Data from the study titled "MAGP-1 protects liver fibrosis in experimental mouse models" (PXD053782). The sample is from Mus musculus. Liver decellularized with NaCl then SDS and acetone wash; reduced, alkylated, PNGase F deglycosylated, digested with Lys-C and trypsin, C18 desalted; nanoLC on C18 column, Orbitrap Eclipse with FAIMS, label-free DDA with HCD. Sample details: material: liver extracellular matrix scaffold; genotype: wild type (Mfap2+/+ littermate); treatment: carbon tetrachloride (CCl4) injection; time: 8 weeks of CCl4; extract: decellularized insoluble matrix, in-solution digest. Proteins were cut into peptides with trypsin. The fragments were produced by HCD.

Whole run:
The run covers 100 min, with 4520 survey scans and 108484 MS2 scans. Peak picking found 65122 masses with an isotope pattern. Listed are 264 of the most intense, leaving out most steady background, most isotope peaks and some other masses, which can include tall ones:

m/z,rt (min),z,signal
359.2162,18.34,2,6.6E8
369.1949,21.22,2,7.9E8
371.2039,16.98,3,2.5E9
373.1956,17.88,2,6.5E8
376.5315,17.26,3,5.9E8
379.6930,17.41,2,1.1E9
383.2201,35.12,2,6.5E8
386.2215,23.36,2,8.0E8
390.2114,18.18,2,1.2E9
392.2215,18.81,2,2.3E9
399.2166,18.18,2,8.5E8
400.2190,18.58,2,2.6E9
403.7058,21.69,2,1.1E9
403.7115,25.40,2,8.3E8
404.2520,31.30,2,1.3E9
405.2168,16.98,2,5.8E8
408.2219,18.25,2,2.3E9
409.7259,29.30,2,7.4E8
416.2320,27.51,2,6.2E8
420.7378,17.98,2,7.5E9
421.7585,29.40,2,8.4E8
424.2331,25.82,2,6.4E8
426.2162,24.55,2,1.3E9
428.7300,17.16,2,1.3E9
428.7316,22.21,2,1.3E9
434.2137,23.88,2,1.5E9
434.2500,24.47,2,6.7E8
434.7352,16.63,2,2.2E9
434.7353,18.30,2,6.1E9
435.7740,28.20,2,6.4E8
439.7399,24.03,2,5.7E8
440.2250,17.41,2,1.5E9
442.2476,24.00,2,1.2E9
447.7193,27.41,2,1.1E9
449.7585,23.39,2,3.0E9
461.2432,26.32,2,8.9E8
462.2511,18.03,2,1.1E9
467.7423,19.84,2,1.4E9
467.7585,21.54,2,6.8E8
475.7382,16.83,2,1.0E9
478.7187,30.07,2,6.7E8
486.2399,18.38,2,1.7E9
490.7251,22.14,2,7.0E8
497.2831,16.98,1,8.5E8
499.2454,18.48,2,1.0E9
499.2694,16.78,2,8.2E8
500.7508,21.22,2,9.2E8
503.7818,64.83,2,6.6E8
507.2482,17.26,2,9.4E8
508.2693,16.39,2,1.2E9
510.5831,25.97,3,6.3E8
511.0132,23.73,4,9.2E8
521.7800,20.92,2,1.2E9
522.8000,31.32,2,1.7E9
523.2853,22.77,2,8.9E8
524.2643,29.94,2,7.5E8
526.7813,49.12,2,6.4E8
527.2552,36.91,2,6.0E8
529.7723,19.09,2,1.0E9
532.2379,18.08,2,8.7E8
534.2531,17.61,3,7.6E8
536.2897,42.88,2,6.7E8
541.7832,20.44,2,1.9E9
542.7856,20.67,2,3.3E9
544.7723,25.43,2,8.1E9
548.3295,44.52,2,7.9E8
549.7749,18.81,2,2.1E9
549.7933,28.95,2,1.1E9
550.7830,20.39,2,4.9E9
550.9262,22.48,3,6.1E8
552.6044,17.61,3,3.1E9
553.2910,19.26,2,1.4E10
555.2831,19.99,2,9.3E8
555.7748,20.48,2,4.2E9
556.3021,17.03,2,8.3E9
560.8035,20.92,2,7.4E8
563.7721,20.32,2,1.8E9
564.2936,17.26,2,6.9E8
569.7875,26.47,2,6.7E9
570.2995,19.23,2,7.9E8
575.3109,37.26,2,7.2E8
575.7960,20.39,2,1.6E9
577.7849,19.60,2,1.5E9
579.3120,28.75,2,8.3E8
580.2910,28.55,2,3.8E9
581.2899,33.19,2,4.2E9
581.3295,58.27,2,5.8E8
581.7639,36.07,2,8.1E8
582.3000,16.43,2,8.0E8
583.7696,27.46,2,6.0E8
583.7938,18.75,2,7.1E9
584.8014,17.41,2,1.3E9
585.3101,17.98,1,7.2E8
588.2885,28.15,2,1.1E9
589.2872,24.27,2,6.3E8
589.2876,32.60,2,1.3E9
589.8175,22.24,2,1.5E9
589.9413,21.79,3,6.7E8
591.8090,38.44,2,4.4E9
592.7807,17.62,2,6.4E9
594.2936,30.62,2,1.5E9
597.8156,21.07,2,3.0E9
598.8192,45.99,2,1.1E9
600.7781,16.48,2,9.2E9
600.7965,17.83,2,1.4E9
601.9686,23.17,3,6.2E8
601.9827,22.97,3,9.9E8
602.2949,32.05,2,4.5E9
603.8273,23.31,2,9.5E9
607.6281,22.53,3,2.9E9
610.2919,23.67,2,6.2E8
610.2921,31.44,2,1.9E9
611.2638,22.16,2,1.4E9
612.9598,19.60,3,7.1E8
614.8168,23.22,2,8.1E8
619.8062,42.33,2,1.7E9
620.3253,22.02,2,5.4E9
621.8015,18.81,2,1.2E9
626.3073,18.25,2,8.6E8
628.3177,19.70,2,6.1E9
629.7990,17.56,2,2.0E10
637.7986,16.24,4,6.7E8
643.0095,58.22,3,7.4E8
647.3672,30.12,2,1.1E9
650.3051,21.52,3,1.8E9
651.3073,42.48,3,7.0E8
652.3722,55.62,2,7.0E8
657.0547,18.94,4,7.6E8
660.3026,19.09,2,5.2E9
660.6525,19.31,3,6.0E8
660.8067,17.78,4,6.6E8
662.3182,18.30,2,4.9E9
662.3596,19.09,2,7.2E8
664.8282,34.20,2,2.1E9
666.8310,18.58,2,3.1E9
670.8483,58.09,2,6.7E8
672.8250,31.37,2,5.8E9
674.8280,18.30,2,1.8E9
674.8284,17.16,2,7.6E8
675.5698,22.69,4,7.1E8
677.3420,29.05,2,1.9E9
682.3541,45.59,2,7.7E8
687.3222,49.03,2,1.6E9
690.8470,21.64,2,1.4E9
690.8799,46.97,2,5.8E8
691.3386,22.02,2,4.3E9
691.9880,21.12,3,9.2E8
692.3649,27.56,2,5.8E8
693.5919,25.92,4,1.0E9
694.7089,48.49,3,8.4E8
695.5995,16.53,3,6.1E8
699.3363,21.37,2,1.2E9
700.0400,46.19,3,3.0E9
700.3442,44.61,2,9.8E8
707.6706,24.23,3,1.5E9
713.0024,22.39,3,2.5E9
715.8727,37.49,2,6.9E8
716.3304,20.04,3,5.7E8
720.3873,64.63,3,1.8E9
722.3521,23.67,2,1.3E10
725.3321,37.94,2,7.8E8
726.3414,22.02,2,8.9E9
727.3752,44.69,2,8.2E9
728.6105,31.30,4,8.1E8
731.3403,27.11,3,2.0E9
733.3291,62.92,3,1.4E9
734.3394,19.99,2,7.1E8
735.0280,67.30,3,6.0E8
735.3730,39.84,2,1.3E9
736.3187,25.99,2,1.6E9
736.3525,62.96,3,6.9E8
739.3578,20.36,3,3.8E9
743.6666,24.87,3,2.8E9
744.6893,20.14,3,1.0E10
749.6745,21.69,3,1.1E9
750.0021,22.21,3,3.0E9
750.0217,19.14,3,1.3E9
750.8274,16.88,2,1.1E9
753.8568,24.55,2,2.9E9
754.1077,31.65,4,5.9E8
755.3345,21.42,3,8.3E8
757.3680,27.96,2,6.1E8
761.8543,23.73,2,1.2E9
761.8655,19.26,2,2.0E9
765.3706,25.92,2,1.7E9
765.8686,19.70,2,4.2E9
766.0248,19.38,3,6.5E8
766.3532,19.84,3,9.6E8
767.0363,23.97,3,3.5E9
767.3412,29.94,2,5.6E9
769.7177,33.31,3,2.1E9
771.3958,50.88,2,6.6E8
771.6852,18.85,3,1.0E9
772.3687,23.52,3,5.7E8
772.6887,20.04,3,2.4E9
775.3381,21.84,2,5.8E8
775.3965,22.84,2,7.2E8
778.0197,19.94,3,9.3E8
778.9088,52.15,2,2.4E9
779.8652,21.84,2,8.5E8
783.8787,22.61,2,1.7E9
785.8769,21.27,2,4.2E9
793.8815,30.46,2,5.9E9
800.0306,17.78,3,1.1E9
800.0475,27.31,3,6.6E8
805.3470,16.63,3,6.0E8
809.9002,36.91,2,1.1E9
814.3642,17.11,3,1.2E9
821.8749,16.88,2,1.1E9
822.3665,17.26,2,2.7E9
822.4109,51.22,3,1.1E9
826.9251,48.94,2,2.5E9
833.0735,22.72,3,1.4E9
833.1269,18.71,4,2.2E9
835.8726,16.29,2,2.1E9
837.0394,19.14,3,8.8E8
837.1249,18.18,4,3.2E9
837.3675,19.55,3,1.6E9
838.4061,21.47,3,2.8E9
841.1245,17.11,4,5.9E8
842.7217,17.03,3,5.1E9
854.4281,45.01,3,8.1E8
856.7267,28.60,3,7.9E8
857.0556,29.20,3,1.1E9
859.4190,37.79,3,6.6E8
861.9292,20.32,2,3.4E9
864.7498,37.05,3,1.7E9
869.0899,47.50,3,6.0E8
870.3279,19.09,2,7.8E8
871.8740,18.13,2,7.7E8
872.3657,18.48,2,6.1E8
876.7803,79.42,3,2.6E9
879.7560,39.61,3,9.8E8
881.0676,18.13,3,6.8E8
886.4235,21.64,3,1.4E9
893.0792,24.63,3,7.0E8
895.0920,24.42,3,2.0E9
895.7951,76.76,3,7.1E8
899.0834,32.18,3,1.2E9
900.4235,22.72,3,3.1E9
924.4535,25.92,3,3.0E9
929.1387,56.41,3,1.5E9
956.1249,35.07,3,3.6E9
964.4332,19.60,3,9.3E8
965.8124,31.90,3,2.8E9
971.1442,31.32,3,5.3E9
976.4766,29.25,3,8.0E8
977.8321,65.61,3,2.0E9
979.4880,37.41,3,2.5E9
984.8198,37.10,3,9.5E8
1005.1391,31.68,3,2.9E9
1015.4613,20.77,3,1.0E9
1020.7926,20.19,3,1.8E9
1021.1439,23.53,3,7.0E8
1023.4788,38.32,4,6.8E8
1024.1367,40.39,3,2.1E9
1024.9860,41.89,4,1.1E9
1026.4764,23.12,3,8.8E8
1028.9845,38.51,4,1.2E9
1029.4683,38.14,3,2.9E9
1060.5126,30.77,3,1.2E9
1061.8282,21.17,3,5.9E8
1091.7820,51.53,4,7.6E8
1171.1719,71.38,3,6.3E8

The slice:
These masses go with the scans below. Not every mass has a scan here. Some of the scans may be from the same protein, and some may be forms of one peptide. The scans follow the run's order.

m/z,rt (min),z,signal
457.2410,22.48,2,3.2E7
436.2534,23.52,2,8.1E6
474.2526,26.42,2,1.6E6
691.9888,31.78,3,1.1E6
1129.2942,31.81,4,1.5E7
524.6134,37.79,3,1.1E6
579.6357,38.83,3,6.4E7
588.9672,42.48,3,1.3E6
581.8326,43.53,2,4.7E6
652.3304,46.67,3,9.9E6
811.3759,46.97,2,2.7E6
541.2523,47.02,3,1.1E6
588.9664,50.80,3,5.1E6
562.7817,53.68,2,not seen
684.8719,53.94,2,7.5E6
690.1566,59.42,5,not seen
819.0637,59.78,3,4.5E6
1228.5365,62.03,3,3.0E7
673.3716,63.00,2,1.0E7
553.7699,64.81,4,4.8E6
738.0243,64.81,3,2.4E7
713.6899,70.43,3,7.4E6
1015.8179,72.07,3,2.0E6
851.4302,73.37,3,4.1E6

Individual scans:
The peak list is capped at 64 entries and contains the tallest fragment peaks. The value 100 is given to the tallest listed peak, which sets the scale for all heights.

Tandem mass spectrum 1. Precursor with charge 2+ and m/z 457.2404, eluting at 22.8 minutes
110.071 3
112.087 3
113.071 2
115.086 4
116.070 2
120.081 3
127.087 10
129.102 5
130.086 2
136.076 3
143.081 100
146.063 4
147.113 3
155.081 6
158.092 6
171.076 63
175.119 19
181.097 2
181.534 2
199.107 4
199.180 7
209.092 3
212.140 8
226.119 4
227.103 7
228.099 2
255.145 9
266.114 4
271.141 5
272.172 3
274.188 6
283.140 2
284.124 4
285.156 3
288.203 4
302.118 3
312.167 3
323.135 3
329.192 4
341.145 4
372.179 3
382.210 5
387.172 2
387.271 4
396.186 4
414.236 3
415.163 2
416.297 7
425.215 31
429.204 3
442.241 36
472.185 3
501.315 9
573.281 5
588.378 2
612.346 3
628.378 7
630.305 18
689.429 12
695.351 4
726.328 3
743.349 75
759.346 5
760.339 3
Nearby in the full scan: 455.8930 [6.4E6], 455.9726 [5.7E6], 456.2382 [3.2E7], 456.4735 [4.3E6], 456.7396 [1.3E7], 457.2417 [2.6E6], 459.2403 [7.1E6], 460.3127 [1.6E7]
Peak identities: 175.119 is y1; 274.188 is y2; 387.271 is y3; 501.315 is y4; 284.124 is b3; 158.092 is y1-NH3; 612.346 is y5-H2O; 266.114 is b3-H2O; 112.087 is immonium R-NH3
Putative peptide: EGPENIVR
Estimated probability: 85%
Competing matches: something else (confidence 15%)
Source protein: Tether containing UBX domain for GLUT4 (Aspscr1, Q8VBT9)

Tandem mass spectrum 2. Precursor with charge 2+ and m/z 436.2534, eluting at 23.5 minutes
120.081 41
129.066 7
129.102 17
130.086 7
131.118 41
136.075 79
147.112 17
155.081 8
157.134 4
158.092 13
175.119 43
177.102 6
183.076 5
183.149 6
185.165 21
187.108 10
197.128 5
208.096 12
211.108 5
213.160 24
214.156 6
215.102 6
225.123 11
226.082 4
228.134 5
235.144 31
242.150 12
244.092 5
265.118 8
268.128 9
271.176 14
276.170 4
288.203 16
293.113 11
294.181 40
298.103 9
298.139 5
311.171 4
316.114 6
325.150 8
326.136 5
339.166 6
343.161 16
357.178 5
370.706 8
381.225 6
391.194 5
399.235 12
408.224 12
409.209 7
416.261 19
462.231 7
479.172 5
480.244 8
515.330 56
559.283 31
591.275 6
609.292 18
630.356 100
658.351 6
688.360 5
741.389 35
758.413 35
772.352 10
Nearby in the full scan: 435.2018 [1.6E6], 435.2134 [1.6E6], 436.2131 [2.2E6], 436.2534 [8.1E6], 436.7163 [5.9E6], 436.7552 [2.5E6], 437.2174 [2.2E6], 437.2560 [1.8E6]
Peak identities: 175.119 is y1; 288.203 is y2; 416.261 is y3; 515.330 is y4; 630.356 is y5; 758.413 is y6; 242.150 is b2; 357.178 is b3; 158.092 is y1-NH3; 271.176 is y2-NH3; 399.235 is y3-NH3; 741.389 is y6-NH3; 370.706 is y6-H2O++; 225.123 is b2-NH3; 339.166 is b3-H2O; 214.156 is a2; 343.161 is internal-QDV
Putative peptide: LQDVQIR
Estimated probability: 99%
Competing matches: nothing close
Source protein: Enhancer of mRNA-decapping protein 4 (Edc4, Q3UJB9) (or a close relative)

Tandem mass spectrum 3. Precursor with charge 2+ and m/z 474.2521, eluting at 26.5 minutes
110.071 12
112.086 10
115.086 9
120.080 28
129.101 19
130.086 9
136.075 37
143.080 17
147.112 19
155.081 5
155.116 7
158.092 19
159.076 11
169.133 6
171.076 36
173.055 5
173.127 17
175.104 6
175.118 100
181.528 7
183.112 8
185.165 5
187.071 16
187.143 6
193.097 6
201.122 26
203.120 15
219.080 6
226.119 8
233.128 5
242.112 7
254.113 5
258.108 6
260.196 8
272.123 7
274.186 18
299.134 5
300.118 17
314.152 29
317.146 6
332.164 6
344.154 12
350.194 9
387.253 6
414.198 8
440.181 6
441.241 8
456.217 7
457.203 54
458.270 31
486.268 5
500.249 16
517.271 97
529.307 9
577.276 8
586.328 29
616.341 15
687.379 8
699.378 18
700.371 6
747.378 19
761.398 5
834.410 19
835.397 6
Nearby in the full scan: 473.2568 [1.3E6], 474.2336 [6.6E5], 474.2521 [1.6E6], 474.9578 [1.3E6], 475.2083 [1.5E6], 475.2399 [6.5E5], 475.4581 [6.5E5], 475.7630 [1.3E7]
Peak identities: 175.118 is y1; 517.271 is y5; 616.341 is y6; 747.378 is y7; 834.410 is y8; 201.122 is b2; 332.164 is b3; 158.092 is y1-NH3; 500.249 is y5-NH3; 183.112 is b2-H2O; 314.152 is b3-H2O; 173.127 is a2; 254.113 is internal-PSS-H2O; 272.123 is internal-PSS; 112.086 is immonium R-NH3
Putative peptide: LSMVPSSAR
Estimated probability: 99%
Competing matches: nothing close
Source protein: FAD synthase (Flad1, Q8R123)

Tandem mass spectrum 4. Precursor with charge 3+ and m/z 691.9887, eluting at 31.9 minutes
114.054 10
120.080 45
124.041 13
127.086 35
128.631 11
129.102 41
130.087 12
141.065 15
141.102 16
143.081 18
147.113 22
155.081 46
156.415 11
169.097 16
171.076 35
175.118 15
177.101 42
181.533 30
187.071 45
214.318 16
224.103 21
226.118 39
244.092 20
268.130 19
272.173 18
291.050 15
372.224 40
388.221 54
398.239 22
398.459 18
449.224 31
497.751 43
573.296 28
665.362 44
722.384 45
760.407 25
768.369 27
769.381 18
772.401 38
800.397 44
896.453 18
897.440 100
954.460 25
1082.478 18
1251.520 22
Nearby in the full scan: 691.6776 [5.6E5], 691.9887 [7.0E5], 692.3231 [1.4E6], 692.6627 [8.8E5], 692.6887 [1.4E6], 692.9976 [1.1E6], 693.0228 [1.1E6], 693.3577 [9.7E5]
Peak identities: none made
Putative peptide: unidentified

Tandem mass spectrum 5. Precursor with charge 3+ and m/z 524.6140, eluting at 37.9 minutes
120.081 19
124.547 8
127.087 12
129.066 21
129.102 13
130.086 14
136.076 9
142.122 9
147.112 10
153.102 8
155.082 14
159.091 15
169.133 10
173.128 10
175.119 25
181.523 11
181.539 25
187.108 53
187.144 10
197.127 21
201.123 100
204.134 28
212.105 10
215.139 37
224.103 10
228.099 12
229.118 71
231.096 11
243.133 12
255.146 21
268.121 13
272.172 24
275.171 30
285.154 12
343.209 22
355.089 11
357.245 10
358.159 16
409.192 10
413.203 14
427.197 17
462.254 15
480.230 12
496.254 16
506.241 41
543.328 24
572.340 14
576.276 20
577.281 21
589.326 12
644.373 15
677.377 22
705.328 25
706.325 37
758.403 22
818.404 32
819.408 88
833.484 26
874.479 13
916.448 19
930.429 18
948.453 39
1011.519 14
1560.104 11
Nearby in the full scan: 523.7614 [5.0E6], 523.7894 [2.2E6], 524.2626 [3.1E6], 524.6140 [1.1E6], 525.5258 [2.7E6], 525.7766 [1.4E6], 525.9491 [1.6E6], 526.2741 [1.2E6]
Peak identities: 175.119 is y1; 272.172 is y2; 343.209 is y3; 543.328 is y5; 644.373 is y6; 215.139 is b2; 255.146 is y2-NH3; 197.127 is b2-H2O; 413.203 is b4-H2O; 187.144 is a2
Putative peptide: ITDTIGPTETSIAPR
Estimated probability: 99%
Competing matches: nothing close
Source protein: BMP-2-inducible protein kinase (Bmp2k, Q91Z96)

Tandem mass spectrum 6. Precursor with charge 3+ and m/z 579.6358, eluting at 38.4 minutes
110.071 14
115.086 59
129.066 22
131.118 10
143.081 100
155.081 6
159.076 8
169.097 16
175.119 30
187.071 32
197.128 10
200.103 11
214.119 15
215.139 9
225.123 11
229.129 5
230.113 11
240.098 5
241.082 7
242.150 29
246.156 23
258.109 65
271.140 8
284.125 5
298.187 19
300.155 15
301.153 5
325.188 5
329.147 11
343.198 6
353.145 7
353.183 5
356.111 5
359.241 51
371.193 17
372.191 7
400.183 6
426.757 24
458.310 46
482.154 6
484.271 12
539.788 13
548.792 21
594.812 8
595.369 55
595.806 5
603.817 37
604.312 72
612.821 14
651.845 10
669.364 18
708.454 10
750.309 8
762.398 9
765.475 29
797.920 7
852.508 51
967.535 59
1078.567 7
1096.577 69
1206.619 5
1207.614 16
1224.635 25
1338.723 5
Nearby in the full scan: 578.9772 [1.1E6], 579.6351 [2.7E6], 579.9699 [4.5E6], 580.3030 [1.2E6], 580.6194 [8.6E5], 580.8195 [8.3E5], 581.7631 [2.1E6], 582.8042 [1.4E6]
Peak identities: 175.119 is y1; 246.156 is y2; 359.241 is y3; 458.310 is y4; 595.369 is y5; 298.187 is y5++; 708.454 is y6; 765.475 is y7; 852.508 is y8; 426.757 is y8++; 967.535 is y9; 484.271 is y9++; 1096.577 is y10; 548.792 is y10++; 1224.635 is y11; 612.821 is y11++; 669.364 is y12++; 762.398 is y14++; 797.920 is y15++; 143.081 is b2; 214.119 is b3; 271.140 is b4; 400.183 is b5; 229.129 is y2-NH3; 1078.567 is y10-H2O; 539.788 is y10-H2O++; 1206.619 is y11-H2O; 1207.614 is y11-NH3; 603.817 is y11-H2O++; 604.312 is y11-NH3++; 115.086 is a2; 372.191 is a5; 129.066 is internal-AG; 159.076 is internal-GE-CO; 187.071 is internal-GE; 200.103 is internal-AAG; 230.113 is internal-QE-CO; 240.098 is internal-QE-H2O; 242.150 is internal-LQ; 258.109 is internal-QE; 300.155 is internal-GEL; 329.147 is internal-AAGE; 353.183 is internal-ELQ-H2O; 371.193 is internal-ELQ; 110.071 is immonium H
Putative peptide: AAAGELQEDSGLHVLAR
Estimated probability: 99%
Competing matches: nothing close
Source protein: a variant or close relative of EF-hand domain-containing protein D2 (Efhd2, Q9D8Y0)

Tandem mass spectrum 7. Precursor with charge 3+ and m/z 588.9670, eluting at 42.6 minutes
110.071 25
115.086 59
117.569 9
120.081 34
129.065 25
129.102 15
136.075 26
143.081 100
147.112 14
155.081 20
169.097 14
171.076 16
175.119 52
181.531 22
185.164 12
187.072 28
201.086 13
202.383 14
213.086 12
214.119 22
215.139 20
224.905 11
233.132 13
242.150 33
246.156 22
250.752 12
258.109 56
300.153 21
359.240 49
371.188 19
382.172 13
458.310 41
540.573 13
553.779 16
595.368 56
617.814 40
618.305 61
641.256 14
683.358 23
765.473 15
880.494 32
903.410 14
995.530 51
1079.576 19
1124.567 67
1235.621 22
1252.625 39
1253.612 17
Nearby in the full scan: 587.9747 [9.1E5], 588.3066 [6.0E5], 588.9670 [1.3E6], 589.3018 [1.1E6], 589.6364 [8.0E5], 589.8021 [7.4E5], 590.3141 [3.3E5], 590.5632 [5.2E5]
Compared with scan 6, this peptide measures about 27.99 Da heavier. The peaks in common include that scan's b2, b3, y1, y2, y3, y4, y5 and y7. Moved by the same mass, divided by the ion's charge: that scan's y8 to 880.494, y9 to 995.530, y10 to 1124.567, y11 to 1252.625, y12++ to 683.358.
Peak identities: 175.119 is y1; 246.156 is y2; 359.240 is y3; 458.310 is y4; 595.368 is y5; 765.473 is y7; 880.494 is y8; 995.530 is y9; 1124.567 is y10; 1252.625 is y11; 683.358 is y12++; 143.081 is b2; 214.119 is b3; 553.779 is y10-H2O++; 617.814 is y11-H2O++; 618.305 is y11-NH3++; 382.172 is b5-H2O; 115.086 is a2; 129.065 is internal-AG; 187.072 is internal-GE; 242.150 is internal-LQ; 258.109 is internal-QE; 300.153 is internal-GEL; 110.071 is immonium H
Putative peptide: AAAGELQEDS(+27.99)GLHVLAR
Estimated probability: 90%
Competing matches: nothing close
Source protein: a variant or close relative of EF-hand domain-containing protein D2 (Efhd2, Q9D8Y0)

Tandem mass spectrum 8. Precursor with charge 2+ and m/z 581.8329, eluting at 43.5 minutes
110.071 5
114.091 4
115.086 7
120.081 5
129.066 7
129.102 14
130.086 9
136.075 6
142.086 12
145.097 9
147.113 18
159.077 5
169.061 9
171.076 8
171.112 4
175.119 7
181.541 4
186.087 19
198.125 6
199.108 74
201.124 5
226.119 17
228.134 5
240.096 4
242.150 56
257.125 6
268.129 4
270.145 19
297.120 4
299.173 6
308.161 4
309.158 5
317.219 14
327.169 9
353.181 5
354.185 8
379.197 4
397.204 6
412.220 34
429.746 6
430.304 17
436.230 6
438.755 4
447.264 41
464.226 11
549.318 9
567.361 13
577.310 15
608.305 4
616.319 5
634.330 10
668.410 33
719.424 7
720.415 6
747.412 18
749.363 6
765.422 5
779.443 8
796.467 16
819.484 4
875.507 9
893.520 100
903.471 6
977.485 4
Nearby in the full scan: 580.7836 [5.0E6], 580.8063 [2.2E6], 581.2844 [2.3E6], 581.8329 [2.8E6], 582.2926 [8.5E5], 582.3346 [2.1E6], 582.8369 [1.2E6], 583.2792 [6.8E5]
Peak identities: 147.113 is y1; 317.219 is y3; 430.304 is y4; 567.361 is y5; 668.410 is y6; 796.467 is y7; 893.520 is y8; 447.264 is y8++; 142.086 is b1; 199.108 is b2; 270.145 is b3; 903.471 is b9; 129.102 is y1-H2O; 130.086 is y1-NH3; 779.443 is y7-NH3; 875.507 is y8-H2O; 438.755 is y8-NH3++; 114.091 is a1; 171.112 is a2; 242.150 is a3; 129.066 is internal-GA; 198.125 is internal-PQ-CO; 226.119 is internal-PQ; 309.158 is internal-PQT-H2O; 327.169 is internal-PQT; 464.226 is internal-PQTH; 577.310 is internal-PQTHL; 634.330 is internal-PQTHLG; 110.071 is immonium H
Putative peptide: (+27.99)-LGAPQTHLGLK
Estimated probability: 85%
Competing matches: something else (confidence 15%)
Source protein: EF-hand domain-containing protein D2 (Efhd2, Q9D8Y0) (or a close relative)

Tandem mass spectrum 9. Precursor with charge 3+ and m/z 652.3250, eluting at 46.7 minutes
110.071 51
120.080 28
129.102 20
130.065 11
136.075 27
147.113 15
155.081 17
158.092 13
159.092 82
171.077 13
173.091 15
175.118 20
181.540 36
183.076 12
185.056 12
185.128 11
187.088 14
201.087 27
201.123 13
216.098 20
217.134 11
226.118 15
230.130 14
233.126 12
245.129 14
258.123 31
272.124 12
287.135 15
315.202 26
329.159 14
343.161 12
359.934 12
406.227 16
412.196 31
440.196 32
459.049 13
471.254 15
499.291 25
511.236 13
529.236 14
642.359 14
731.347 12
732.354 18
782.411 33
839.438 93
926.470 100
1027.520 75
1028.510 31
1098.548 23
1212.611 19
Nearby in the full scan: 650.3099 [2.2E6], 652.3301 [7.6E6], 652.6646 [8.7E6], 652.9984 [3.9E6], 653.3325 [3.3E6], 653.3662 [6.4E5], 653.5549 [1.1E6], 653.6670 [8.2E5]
Peak identities: 175.118 is y1; 642.359 is y5; 782.411 is y7; 839.438 is y8; 926.470 is y9; 1027.520 is y10; 1098.548 is y11; 1212.611 is y12; 201.087 is b2; 272.124 is b3; 529.236 is b5; 158.092 is y1-NH3; 183.076 is b2-H2O; 440.196 is b4-H2O; 511.236 is b5-H2O; 173.091 is a2; 185.128 is internal-AI; 216.098 is internal-TN; 230.130 is internal-AW-CO; 258.123 is internal-AW; 287.135 is internal-TNA; 329.159 is internal-AAW; 159.092 is immonium W
Putative peptide: EAAWAITNATSGGT(-18.01)PEQIR
Estimated probability: 85%
Competing matches: something else (confidence 15%)
Source protein: Importin subunit alpha-7 (Kpna6, O35345)

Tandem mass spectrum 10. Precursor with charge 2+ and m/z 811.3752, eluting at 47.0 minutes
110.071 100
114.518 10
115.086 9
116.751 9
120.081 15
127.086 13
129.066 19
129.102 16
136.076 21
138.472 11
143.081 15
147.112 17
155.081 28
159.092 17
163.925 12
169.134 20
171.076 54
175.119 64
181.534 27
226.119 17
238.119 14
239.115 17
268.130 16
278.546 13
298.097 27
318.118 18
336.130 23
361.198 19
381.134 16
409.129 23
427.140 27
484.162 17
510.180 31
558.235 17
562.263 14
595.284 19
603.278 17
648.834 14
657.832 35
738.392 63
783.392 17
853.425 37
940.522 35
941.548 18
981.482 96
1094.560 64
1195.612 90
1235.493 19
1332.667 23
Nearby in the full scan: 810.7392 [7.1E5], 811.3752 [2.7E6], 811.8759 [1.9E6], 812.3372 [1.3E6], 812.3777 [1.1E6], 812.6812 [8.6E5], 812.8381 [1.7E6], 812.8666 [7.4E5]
Peak identities: 175.119 is y1; 361.198 is y2; 738.392 is y5; 853.425 is y6; 981.482 is y7; 1094.560 is y8; 1195.612 is y9; 1332.667 is y10; 427.140 is b3; 657.832 is y10-H2O++; 409.129 is b3-H2O; 510.180 is b4-H2O; 239.115 is internal-HT; 298.097 is internal-C(+57.02)H; 110.071 is immonium H; 136.076 is immonium Y; 159.092 is immonium W
Putative peptide: EC(+57.02)HTIQN(+0.98)YTLWR
Estimated probability: 98%
Competing matches: nothing close
Source protein: Cathepsin Z (Ctsz, Q9WUU7)

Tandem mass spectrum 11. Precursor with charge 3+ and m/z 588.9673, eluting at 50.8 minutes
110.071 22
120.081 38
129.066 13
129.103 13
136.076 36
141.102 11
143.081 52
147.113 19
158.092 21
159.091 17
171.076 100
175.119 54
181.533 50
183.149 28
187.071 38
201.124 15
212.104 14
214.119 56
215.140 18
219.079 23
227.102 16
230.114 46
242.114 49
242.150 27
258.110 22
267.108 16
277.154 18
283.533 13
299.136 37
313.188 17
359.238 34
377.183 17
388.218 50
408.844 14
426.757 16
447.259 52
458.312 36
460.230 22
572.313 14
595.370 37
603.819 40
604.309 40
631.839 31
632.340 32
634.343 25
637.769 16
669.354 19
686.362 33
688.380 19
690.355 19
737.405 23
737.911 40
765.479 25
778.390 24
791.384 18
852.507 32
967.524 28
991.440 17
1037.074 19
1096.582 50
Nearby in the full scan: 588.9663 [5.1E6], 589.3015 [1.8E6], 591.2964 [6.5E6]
Same precursor as scan 7, but 8 min later. A modification may sit on another residue here, which would move the fragments between the two sites. Shared peaks include scan 7's y1, y3, y4, y5 and y7.
Peak identities: 175.119 is y1; 359.238 is y3; 458.312 is y4; 595.370 is y5; 765.479 is y7; 852.507 is y8; 426.757 is y8++; 967.524 is y9; 1096.582 is y10; 669.354 is y12++; 171.076 is b2; 242.114 is b3; 299.136 is b4; 158.092 is y1-NH3; 603.819 is y11-H2O++; 604.309 is y11-NH3++; 143.081 is a2; 214.119 is a3; 129.066 is internal-AG; 187.071 is internal-GE; 230.114 is internal-QE-CO; 242.150 is internal-LQ; 258.110 is internal-QE; 110.071 is immonium H
Putative peptide: (+27.99)-AAAGELQEDSGLHVLAR
Estimated probability: 90%
Competing matches: nothing close
Source protein: a variant or close relative of EF-hand domain-containing protein D2 (Efhd2, Q9D8Y0)

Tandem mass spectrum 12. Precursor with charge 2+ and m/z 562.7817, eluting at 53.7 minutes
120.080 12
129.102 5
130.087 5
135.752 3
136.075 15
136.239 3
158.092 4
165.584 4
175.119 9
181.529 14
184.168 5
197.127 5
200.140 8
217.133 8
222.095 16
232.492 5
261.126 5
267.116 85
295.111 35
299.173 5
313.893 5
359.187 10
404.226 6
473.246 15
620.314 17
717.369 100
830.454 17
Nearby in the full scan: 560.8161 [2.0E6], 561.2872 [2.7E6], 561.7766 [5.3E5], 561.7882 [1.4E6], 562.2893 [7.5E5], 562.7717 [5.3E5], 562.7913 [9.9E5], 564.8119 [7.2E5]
Peak identities: 175.119 is y1; 473.246 is y5; 620.314 is y6; 717.369 is y7; 359.187 is y7++; 830.454 is y8; 295.111 is b2; 158.092 is y1-NH3; 267.116 is a2; 120.080 is immonium F; 136.075 is immonium Y
Putative peptide: MYLPFGSGPR
Estimated probability: 99%
Competing matches: nothing close
Source protein: Cytochrome P450 3A13 (Cyp3a13, Q64464)

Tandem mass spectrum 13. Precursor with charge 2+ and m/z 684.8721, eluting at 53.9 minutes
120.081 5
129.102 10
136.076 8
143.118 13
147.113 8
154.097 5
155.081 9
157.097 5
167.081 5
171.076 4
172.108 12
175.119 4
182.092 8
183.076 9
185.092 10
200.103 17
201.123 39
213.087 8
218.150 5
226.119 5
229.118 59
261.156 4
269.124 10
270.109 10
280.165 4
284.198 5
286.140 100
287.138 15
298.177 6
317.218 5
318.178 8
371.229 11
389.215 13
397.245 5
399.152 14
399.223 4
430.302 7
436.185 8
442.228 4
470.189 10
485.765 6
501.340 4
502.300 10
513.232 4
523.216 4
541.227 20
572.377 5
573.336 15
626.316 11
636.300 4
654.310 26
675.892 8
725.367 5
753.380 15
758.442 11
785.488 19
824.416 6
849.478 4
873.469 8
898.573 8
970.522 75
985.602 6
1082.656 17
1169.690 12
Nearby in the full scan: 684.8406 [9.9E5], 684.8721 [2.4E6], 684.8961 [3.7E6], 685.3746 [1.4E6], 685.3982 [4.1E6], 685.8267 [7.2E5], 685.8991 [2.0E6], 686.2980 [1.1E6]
Peak identities: 147.113 is y1; 218.150 is y2; 317.218 is y3; 430.302 is y4; 501.340 is y5; 572.377 is y6; 758.442 is y8; 873.469 is y9; 970.522 is y10; 485.765 is y10++; 229.118 is b2; 286.140 is b3; 399.223 is b4; 129.102 is y1-H2O; 201.123 is a2; 371.229 is a4; 185.092 is internal-PD-CO; 213.087 is internal-PD; 270.109 is internal-PDG; 284.198 is internal-LGI; 399.152 is internal-PDGE; 470.189 is internal-PDGEA; 541.227 is internal-PDGEAA
Putative peptide: DLGIPDGEAALVAK
Estimated probability: 99%
Competing matches: nothing close
Source protein: KN motif and ankyrin repeat domain-containing protein 2 (Kank2, Q8BX02)
Probable second peptide in the scan: QASPSIVIALAGNK, 2+, precursor 684.90. Ions: 200.103 is b2; 261.156 is y2; 318.178 is y3; 389.215 is y4; 502.300 is y5; 573.336 is y6; 785.488 is y8; 898.573 is y9; 985.602 is y10; 1082.656 is y11; 1169.690 is y12

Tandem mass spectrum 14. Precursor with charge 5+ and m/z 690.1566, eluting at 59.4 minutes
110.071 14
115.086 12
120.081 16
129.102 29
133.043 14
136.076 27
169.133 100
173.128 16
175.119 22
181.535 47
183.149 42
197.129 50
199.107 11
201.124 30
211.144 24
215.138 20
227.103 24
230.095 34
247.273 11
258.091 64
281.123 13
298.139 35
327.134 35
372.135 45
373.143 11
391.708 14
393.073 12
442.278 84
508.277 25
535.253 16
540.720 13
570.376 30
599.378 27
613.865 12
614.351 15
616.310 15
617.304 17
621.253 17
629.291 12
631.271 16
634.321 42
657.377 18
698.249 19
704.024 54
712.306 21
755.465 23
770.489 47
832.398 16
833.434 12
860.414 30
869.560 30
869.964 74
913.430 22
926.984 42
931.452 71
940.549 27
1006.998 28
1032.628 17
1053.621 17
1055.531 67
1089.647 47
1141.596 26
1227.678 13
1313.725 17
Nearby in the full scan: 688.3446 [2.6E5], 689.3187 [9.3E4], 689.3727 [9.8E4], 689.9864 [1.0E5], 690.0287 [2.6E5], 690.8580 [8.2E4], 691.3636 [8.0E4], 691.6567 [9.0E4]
Peak identities: 175.119 is y1; 442.278 is y4; 570.376 is y5; 770.489 is y7; 869.560 is y8; 1032.628 is y9; 1089.647 is y10; 613.865 is y11++; 1313.725 is y12; 657.377 is y12++; 869.964 is y16++; 926.984 is y17++; 1006.998 is y18++; 1055.531 is y19++; 704.024 is y19+++; 201.124 is b2; 634.321 is b6; 860.414 is b8; 931.452 is b9; 1141.596 is b11; 616.310 is b6-H2O; 617.304 is b6-NH3; 913.430 is b9-H2O; 173.128 is a2; 169.133 is internal-PV-CO; 183.149 is internal-PL-CO; 197.129 is internal-PV; 199.107 is internal-PE-CO; 211.144 is internal-PL; 227.103 is internal-PE; 230.095 is internal-PC(+57.02)-CO; 258.091 is internal-PC(+57.02); 298.139 is internal-PEA; 372.135 is internal-PC(+57.02)N; 508.277 is internal-PEAPL; 110.071 is immonium H; 120.081 is immonium F; 133.043 is immonium C(cam); 136.076 is immonium Y
Putative peptide: VTGTQFPEAPLPVPC(+57.02)NPNDVSHGYVTVKPGIR
Estimated probability: 99%
Competing matches: nothing close
Source protein: Bifunctional epoxide hydrolase 2 (Ephx2, P34914)

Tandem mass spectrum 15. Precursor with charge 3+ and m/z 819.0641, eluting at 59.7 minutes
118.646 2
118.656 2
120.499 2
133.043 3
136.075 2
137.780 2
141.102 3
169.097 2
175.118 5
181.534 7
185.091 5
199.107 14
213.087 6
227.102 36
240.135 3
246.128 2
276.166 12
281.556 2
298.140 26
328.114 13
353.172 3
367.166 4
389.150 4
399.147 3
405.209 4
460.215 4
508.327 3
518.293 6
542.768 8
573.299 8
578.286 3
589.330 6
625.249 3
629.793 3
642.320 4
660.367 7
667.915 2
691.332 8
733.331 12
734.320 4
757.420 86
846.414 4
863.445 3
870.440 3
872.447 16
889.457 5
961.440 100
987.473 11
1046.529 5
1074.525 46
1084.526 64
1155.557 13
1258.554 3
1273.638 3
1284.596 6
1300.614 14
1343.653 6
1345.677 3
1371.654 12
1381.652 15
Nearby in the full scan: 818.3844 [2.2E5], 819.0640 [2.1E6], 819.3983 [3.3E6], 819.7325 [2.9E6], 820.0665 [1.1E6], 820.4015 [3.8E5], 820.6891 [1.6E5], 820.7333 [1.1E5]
Peak identities: 175.118 is y1; 276.166 is y2; 405.209 is y3; 518.293 is y4; 589.330 is y5; 660.367 is y6; 757.420 is y7; 872.447 is y8; 987.473 is y9; 1084.526 is y10; 542.768 is y10++; 1155.557 is y11; 578.286 is y11++; 1284.596 is y12; 1381.652 is y13; 691.332 is y13++; 460.215 is b4; 573.299 is b5; 733.331 is b6; 367.166 is b6++; 846.414 is b7; 961.440 is b8; 1074.525 is b9; 1300.614 is b11; 1371.654 is b12; 1046.529 is a9; 1343.653 is a12; 141.102 is internal-AP-CO; 169.097 is internal-AP; 185.091 is internal-PD-CO; 199.107 is internal-PE-CO; 213.087 is internal-PD; 227.102 is internal-PE; 240.135 is internal-PAA; 298.140 is internal-PEA; 328.114 is internal-PDD; 389.150 is internal-C(+57.02)LD; 625.249 is internal-PEAPDD; 133.043 is immonium C(cam)
Putative peptide: SRSELC(+57.02)LDLPEAPDDPAALETR
Estimated probability: 99%
Competing matches: nothing close
Source protein: KN motif and ankyrin repeat domain-containing protein 2 (Kank2, Q8BX02)

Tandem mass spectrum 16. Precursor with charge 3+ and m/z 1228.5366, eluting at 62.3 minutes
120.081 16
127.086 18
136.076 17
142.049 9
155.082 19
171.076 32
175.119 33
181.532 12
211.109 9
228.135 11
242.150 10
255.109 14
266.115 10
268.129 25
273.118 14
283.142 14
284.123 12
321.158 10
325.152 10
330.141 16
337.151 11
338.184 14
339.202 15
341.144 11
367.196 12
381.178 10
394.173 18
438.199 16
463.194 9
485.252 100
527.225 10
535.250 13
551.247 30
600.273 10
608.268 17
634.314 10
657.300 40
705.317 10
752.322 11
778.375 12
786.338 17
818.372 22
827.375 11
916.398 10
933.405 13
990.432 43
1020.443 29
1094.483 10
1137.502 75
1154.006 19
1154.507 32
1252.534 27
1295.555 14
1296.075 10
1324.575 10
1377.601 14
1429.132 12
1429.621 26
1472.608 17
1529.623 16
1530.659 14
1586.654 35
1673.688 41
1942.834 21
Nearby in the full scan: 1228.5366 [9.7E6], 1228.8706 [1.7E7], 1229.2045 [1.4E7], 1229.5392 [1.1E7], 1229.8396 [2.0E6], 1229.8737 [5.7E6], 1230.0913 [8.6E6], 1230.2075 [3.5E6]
Peak identities: none made
Putative peptide: no reliable match

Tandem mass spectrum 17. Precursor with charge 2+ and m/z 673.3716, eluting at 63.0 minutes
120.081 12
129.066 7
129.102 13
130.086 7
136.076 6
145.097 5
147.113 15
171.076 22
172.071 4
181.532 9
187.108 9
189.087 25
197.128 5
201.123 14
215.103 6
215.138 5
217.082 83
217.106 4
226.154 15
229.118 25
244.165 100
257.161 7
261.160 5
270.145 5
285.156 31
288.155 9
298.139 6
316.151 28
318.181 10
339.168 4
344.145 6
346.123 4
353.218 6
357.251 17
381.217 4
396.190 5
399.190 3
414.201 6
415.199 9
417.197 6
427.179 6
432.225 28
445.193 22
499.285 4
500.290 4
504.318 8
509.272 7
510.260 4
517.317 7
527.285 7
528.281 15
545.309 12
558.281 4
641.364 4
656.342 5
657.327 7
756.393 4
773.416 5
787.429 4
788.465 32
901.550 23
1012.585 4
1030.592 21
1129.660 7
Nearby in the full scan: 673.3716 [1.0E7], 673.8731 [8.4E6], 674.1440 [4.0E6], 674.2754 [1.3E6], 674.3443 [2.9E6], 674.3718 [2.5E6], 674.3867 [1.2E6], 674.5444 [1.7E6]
Peak identities: 147.113 is y1; 244.165 is y2; 357.251 is y3; 504.318 is y4; 788.465 is y7; 901.550 is y8; 1030.592 is y9; 1129.660 is y10; 217.082 is b2; 316.151 is b3; 445.193 is b4; 558.281 is b5; 129.102 is y1-H2O; 130.086 is y1-NH3; 226.154 is y2-H2O; 1012.585 is y9-H2O; 298.139 is b3-H2O; 427.179 is b4-H2O; 189.087 is a2; 288.155 is a3; 417.197 is a4; 172.071 is internal-NG; 187.108 is internal-DV-CO; 201.123 is internal-VE-CO; 215.103 is internal-DV; 229.118 is internal-VE; 261.160 is internal-LF; 285.156 is internal-ING; 318.181 is internal-GLF; 344.145 is internal-DVE; 414.201 is internal-EING; 432.225 is internal-NGLF; 120.081 is immonium F
Putative peptide: TDVEINGLFIPK
Estimated probability: 99%
Competing matches: nothing close
Source protein: Cytochrome P450 3A13 (Cyp3a13, Q64464)

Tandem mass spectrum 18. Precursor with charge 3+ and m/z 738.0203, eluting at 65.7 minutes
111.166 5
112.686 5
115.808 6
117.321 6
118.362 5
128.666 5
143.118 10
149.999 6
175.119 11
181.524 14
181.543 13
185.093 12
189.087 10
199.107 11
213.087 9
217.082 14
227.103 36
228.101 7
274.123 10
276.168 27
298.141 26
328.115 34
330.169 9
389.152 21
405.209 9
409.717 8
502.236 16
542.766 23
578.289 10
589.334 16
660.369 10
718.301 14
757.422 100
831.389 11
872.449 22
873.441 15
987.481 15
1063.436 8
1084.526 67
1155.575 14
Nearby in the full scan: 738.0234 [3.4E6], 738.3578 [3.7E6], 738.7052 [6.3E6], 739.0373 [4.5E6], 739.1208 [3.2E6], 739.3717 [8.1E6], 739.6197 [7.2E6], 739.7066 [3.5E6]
Compared with scan 15, this peptide measures about 243.13 Da lighter. The peaks in common include that scan's y6, y7, y8, y9, y10, y10++, y11 and y11++. Moved by the same mass: scan 15's b4 to 217.082 (b2 here), b5 to 330.169 (b3 here), b8 to 718.301 (b6 here), b9 to 831.389 (b7 here).
Peak identities: 175.119 is y1; 276.168 is y2; 405.209 is y3; 589.334 is y5; 660.369 is y6; 757.422 is y7; 872.449 is y8; 987.481 is y9; 1084.526 is y10; 542.766 is y10++; 1155.575 is y11; 578.289 is y11++; 217.082 is b2; 330.169 is b3; 718.301 is b6; 831.389 is b7; 189.087 is a2; 185.093 is internal-PD-CO; 199.107 is internal-PE-CO; 213.087 is internal-PD; 227.103 is internal-PE; 274.123 is internal-LC(+57.02); 298.141 is internal-PEA; 328.115 is internal-PDD; 389.152 is internal-C(+57.02)LD; 502.236 is internal-LC(+57.02)LD
Putative peptide: SELC(+57.02)LDLPEAPDDPAALETR
Estimated probability: 99%
Competing matches: nothing close
Source protein: KN motif and ankyrin repeat domain-containing protein 2 (Kank2, Q8BX02)

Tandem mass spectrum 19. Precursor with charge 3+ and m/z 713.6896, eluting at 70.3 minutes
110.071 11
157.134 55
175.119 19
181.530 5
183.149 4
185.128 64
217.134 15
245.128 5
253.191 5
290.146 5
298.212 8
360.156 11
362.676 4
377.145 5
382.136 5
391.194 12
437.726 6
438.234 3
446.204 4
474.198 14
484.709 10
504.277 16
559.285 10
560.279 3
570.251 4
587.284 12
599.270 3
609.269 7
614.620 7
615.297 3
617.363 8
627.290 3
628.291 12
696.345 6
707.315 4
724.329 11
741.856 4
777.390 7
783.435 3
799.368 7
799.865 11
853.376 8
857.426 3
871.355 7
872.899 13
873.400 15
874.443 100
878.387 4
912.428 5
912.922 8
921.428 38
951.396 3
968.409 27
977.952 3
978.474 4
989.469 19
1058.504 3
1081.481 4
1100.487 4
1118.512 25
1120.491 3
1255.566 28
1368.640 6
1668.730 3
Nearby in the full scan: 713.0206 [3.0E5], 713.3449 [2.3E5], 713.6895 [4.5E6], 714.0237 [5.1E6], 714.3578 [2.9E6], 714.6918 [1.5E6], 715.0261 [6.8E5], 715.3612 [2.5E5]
Peak identities: 175.119 is y1; 290.146 is y2; 391.194 is y3; 504.277 is y4; 617.363 is y5; 777.390 is y6; 874.443 is y7; 437.726 is y7++; 989.469 is y8; 1118.512 is y9; 1255.566 is y10; 628.291 is y10++; 741.856 is y12++; 799.368 is y13++; 872.899 is y14++; 921.428 is y15++; 614.620 is y15+++; 185.128 is b2; 298.212 is b3; 857.426 is y7-NH3; 912.428 is y15-H2O++; 912.922 is y15-NH3++; 157.134 is a2; 217.134 is internal-PF-CO; 245.128 is internal-PF; 360.156 is internal-PFD; 377.145 is internal-FDN; 382.136 is internal-HED; 474.198 is internal-PFDN; 587.284 is internal-PFDNL; 110.071 is immonium H; 799.865 is y13++ M+1; 873.400 is y14++ M+1
Putative peptide: ALLPFDNLHEDPC(+57.02)LLTN(+0.98)R
Estimated probability: 99%
Competing matches: nothing close
Source protein: Eosinophil peroxidase (Epx, P49290)

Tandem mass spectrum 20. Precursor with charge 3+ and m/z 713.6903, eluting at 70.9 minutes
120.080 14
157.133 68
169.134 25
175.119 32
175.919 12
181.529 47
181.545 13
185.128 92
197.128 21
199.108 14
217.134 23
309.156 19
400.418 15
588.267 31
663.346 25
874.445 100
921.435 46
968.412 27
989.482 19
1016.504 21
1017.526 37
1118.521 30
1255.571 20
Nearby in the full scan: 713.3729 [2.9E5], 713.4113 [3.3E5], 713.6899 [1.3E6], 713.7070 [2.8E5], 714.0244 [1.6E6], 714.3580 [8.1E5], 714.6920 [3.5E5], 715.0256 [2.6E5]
Same precursor as scan 19. Shared peaks include that scan's b2, y1, y7, y8, y9, y10 and y15++.
Peak identities: 175.119 is y1; 874.445 is y7; 989.482 is y8; 1118.521 is y9; 1255.571 is y10; 921.435 is y15++; 185.128 is b2; 157.133 is a2; 120.080 is immonium F
Putative peptide: ALLPFDNLHEDPC(+57.02)LLTN(+0.98)R
Estimated probability: 85%
Competing matches: something else (confidence 15%)
Source protein: Eosinophil peroxidase (Epx, P49290)

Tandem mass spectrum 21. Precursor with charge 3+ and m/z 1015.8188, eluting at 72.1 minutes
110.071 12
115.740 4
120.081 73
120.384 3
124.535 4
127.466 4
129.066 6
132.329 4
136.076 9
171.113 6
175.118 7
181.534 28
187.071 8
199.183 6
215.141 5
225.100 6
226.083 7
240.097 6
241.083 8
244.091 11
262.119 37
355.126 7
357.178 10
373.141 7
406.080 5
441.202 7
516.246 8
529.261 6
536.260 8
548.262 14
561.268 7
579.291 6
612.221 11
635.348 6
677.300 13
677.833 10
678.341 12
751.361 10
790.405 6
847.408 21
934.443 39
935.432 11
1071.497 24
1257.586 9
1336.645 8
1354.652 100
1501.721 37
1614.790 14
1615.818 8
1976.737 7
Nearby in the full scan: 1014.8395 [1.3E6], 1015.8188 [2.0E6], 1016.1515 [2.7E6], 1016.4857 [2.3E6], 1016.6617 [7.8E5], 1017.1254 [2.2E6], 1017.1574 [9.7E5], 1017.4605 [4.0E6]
Peak identities: 175.118 is y1; 548.262 is y5; 677.300 is y6; 847.408 is y8; 934.443 is y9; 1071.497 is y10; 536.260 is y10++; 1257.586 is y12; 1354.652 is y13; 677.833 is y13++; 1501.721 is y14; 751.361 is y14++; 1614.790 is y15; 262.119 is b3; 561.268 is b6; 1336.645 is y13-H2O; 129.066 is internal-GA; 171.113 is internal-LG; 187.071 is internal-GE; 225.100 is internal-HS; 226.083 is internal-EN-H2O; 244.091 is internal-EN; 357.178 is internal-NEL; 579.291 is internal-PSVHSA; 110.071 is immonium H; 120.081 is immonium F; 678.341 is y13++ M+1
Putative peptide: GGFLGEEQGAENELLFPSVHSAVEAAC(+57.02)AR
Estimated probability: 90%
Competing matches: nothing close
Source protein: Sulfate anion transporter 1 (Slc26a1, P58735)

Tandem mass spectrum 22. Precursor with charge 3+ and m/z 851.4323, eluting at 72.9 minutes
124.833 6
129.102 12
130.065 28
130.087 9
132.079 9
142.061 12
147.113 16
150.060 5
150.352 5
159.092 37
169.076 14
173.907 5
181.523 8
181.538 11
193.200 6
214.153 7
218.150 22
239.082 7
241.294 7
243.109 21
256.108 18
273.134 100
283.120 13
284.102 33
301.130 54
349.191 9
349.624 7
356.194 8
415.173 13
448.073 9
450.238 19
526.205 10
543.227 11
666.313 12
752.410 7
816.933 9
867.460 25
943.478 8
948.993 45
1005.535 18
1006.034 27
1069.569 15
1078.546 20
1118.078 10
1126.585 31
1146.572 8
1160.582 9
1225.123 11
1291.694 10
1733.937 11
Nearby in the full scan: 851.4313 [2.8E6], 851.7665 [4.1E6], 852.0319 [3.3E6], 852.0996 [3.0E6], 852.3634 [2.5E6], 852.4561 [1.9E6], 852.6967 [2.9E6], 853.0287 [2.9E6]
Peak identities: 147.113 is y1; 218.150 is y2; 349.191 is y3; 450.238 is y4; 666.313 is y6; 1078.546 is y10; 752.410 is y14++; 816.933 is y15++; 867.460 is y16++; 948.993 is y17++; 1005.535 is y18++; 1069.569 is y19++; 1126.585 is y20++; 301.130 is b2; 415.173 is b3; 543.227 is b4; 129.102 is y1-H2O; 130.087 is y1-NH3; 1118.078 is y20-NH3++; 283.120 is b2-H2O; 284.102 is b2-NH3; 526.205 is b4-NH3; 273.134 is a2; 243.109 is internal-NQ; 356.194 is internal-NQL; 159.092 is immonium W; 1006.034 is y18++ M+1
Putative peptide: NWNQLYTEVLGRPTTLSETMAK
Estimated probability: 99%
Competing matches: nothing close
Source protein: UDP-glucuronosyltransferase (Ugt2b34, Q8K154)

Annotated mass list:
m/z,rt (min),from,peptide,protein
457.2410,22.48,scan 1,EGPENIVR,Aspscr1
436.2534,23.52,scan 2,LQDVQIR,Edc4 (or a close relative)
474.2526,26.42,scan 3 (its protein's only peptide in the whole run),LSMVPSSAR,Flad1 (rests on one peptide)
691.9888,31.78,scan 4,unknown,-
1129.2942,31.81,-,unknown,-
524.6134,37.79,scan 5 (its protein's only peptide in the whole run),ITDTIGPTETSIAPR,Bmp2k (rests on one peptide)
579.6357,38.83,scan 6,AAAGELQEDSGLHVLAR,a variant or close relative of Efhd2
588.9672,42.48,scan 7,AAAGELQEDS(+27.99)GLHVLAR,a variant or close relative of Efhd2
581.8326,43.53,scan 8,(+27.99)-LGAPQTHLGLK,Efhd2 (or a close relative)
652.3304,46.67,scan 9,EAAWAITNATSGGT(-18.01)PEQIR,Kpna6
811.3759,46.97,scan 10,EC(+57.02)HTIQN(+0.98)YTLWR,Ctsz
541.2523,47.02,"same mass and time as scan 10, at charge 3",EC(+57.02)HTIQN(+0.98)YTLWR,Ctsz
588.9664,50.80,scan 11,(+27.99)-AAAGELQEDSGLHVLAR,a variant or close relative of Efhd2
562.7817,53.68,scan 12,MYLPFGSGPR,Cyp3a13
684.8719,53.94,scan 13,DLGIPDGEAALVAK,Kank2
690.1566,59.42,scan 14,VTGTQFPEAPLPVPC(+57.02)NPNDVSHGYVTVKPGIR,Ephx2
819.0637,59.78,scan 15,SRSELC(+57.02)LDLPEAPDDPAALETR,Kank2
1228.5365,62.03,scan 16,unknown,-
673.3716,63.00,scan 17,TDVEINGLFIPK,Cyp3a13
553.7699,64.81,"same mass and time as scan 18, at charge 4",SELC(+57.02)LDLPEAPDDPAALETR,Kank2
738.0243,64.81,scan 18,SELC(+57.02)LDLPEAPDDPAALETR,Kank2
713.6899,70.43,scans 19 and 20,ALLPFDNLHEDPC(+57.02)LLTN(+0.98)R,Epx
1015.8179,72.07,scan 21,GGFLGEEQGAENELLFPSVHSAVEAAC(+57.02)AR,Slc26a1
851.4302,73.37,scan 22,NWNQLYTEVLGRPTTLSETMAK,Ugt2b34

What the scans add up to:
- Scans 6, 7, 8 and 11: 2 peptides of EF-hand domain-containing protein D2 (Efhd2, Q9D8Y0) or of its close relatives.
- Scans 12 and 17: 2 peptides of Cytochrome P450 3A13 (Cyp3a13, Q64464). These scans cover residues 379-390 and 431-440 of its 503 residues.
- Scans 13, 15 and 18: 3 peptides of KN motif and ankyrin repeat domain-containing protein 2 (Kank2, Q8BX02). These scans cover residues 246-267 and 277-290 of its 843 residues.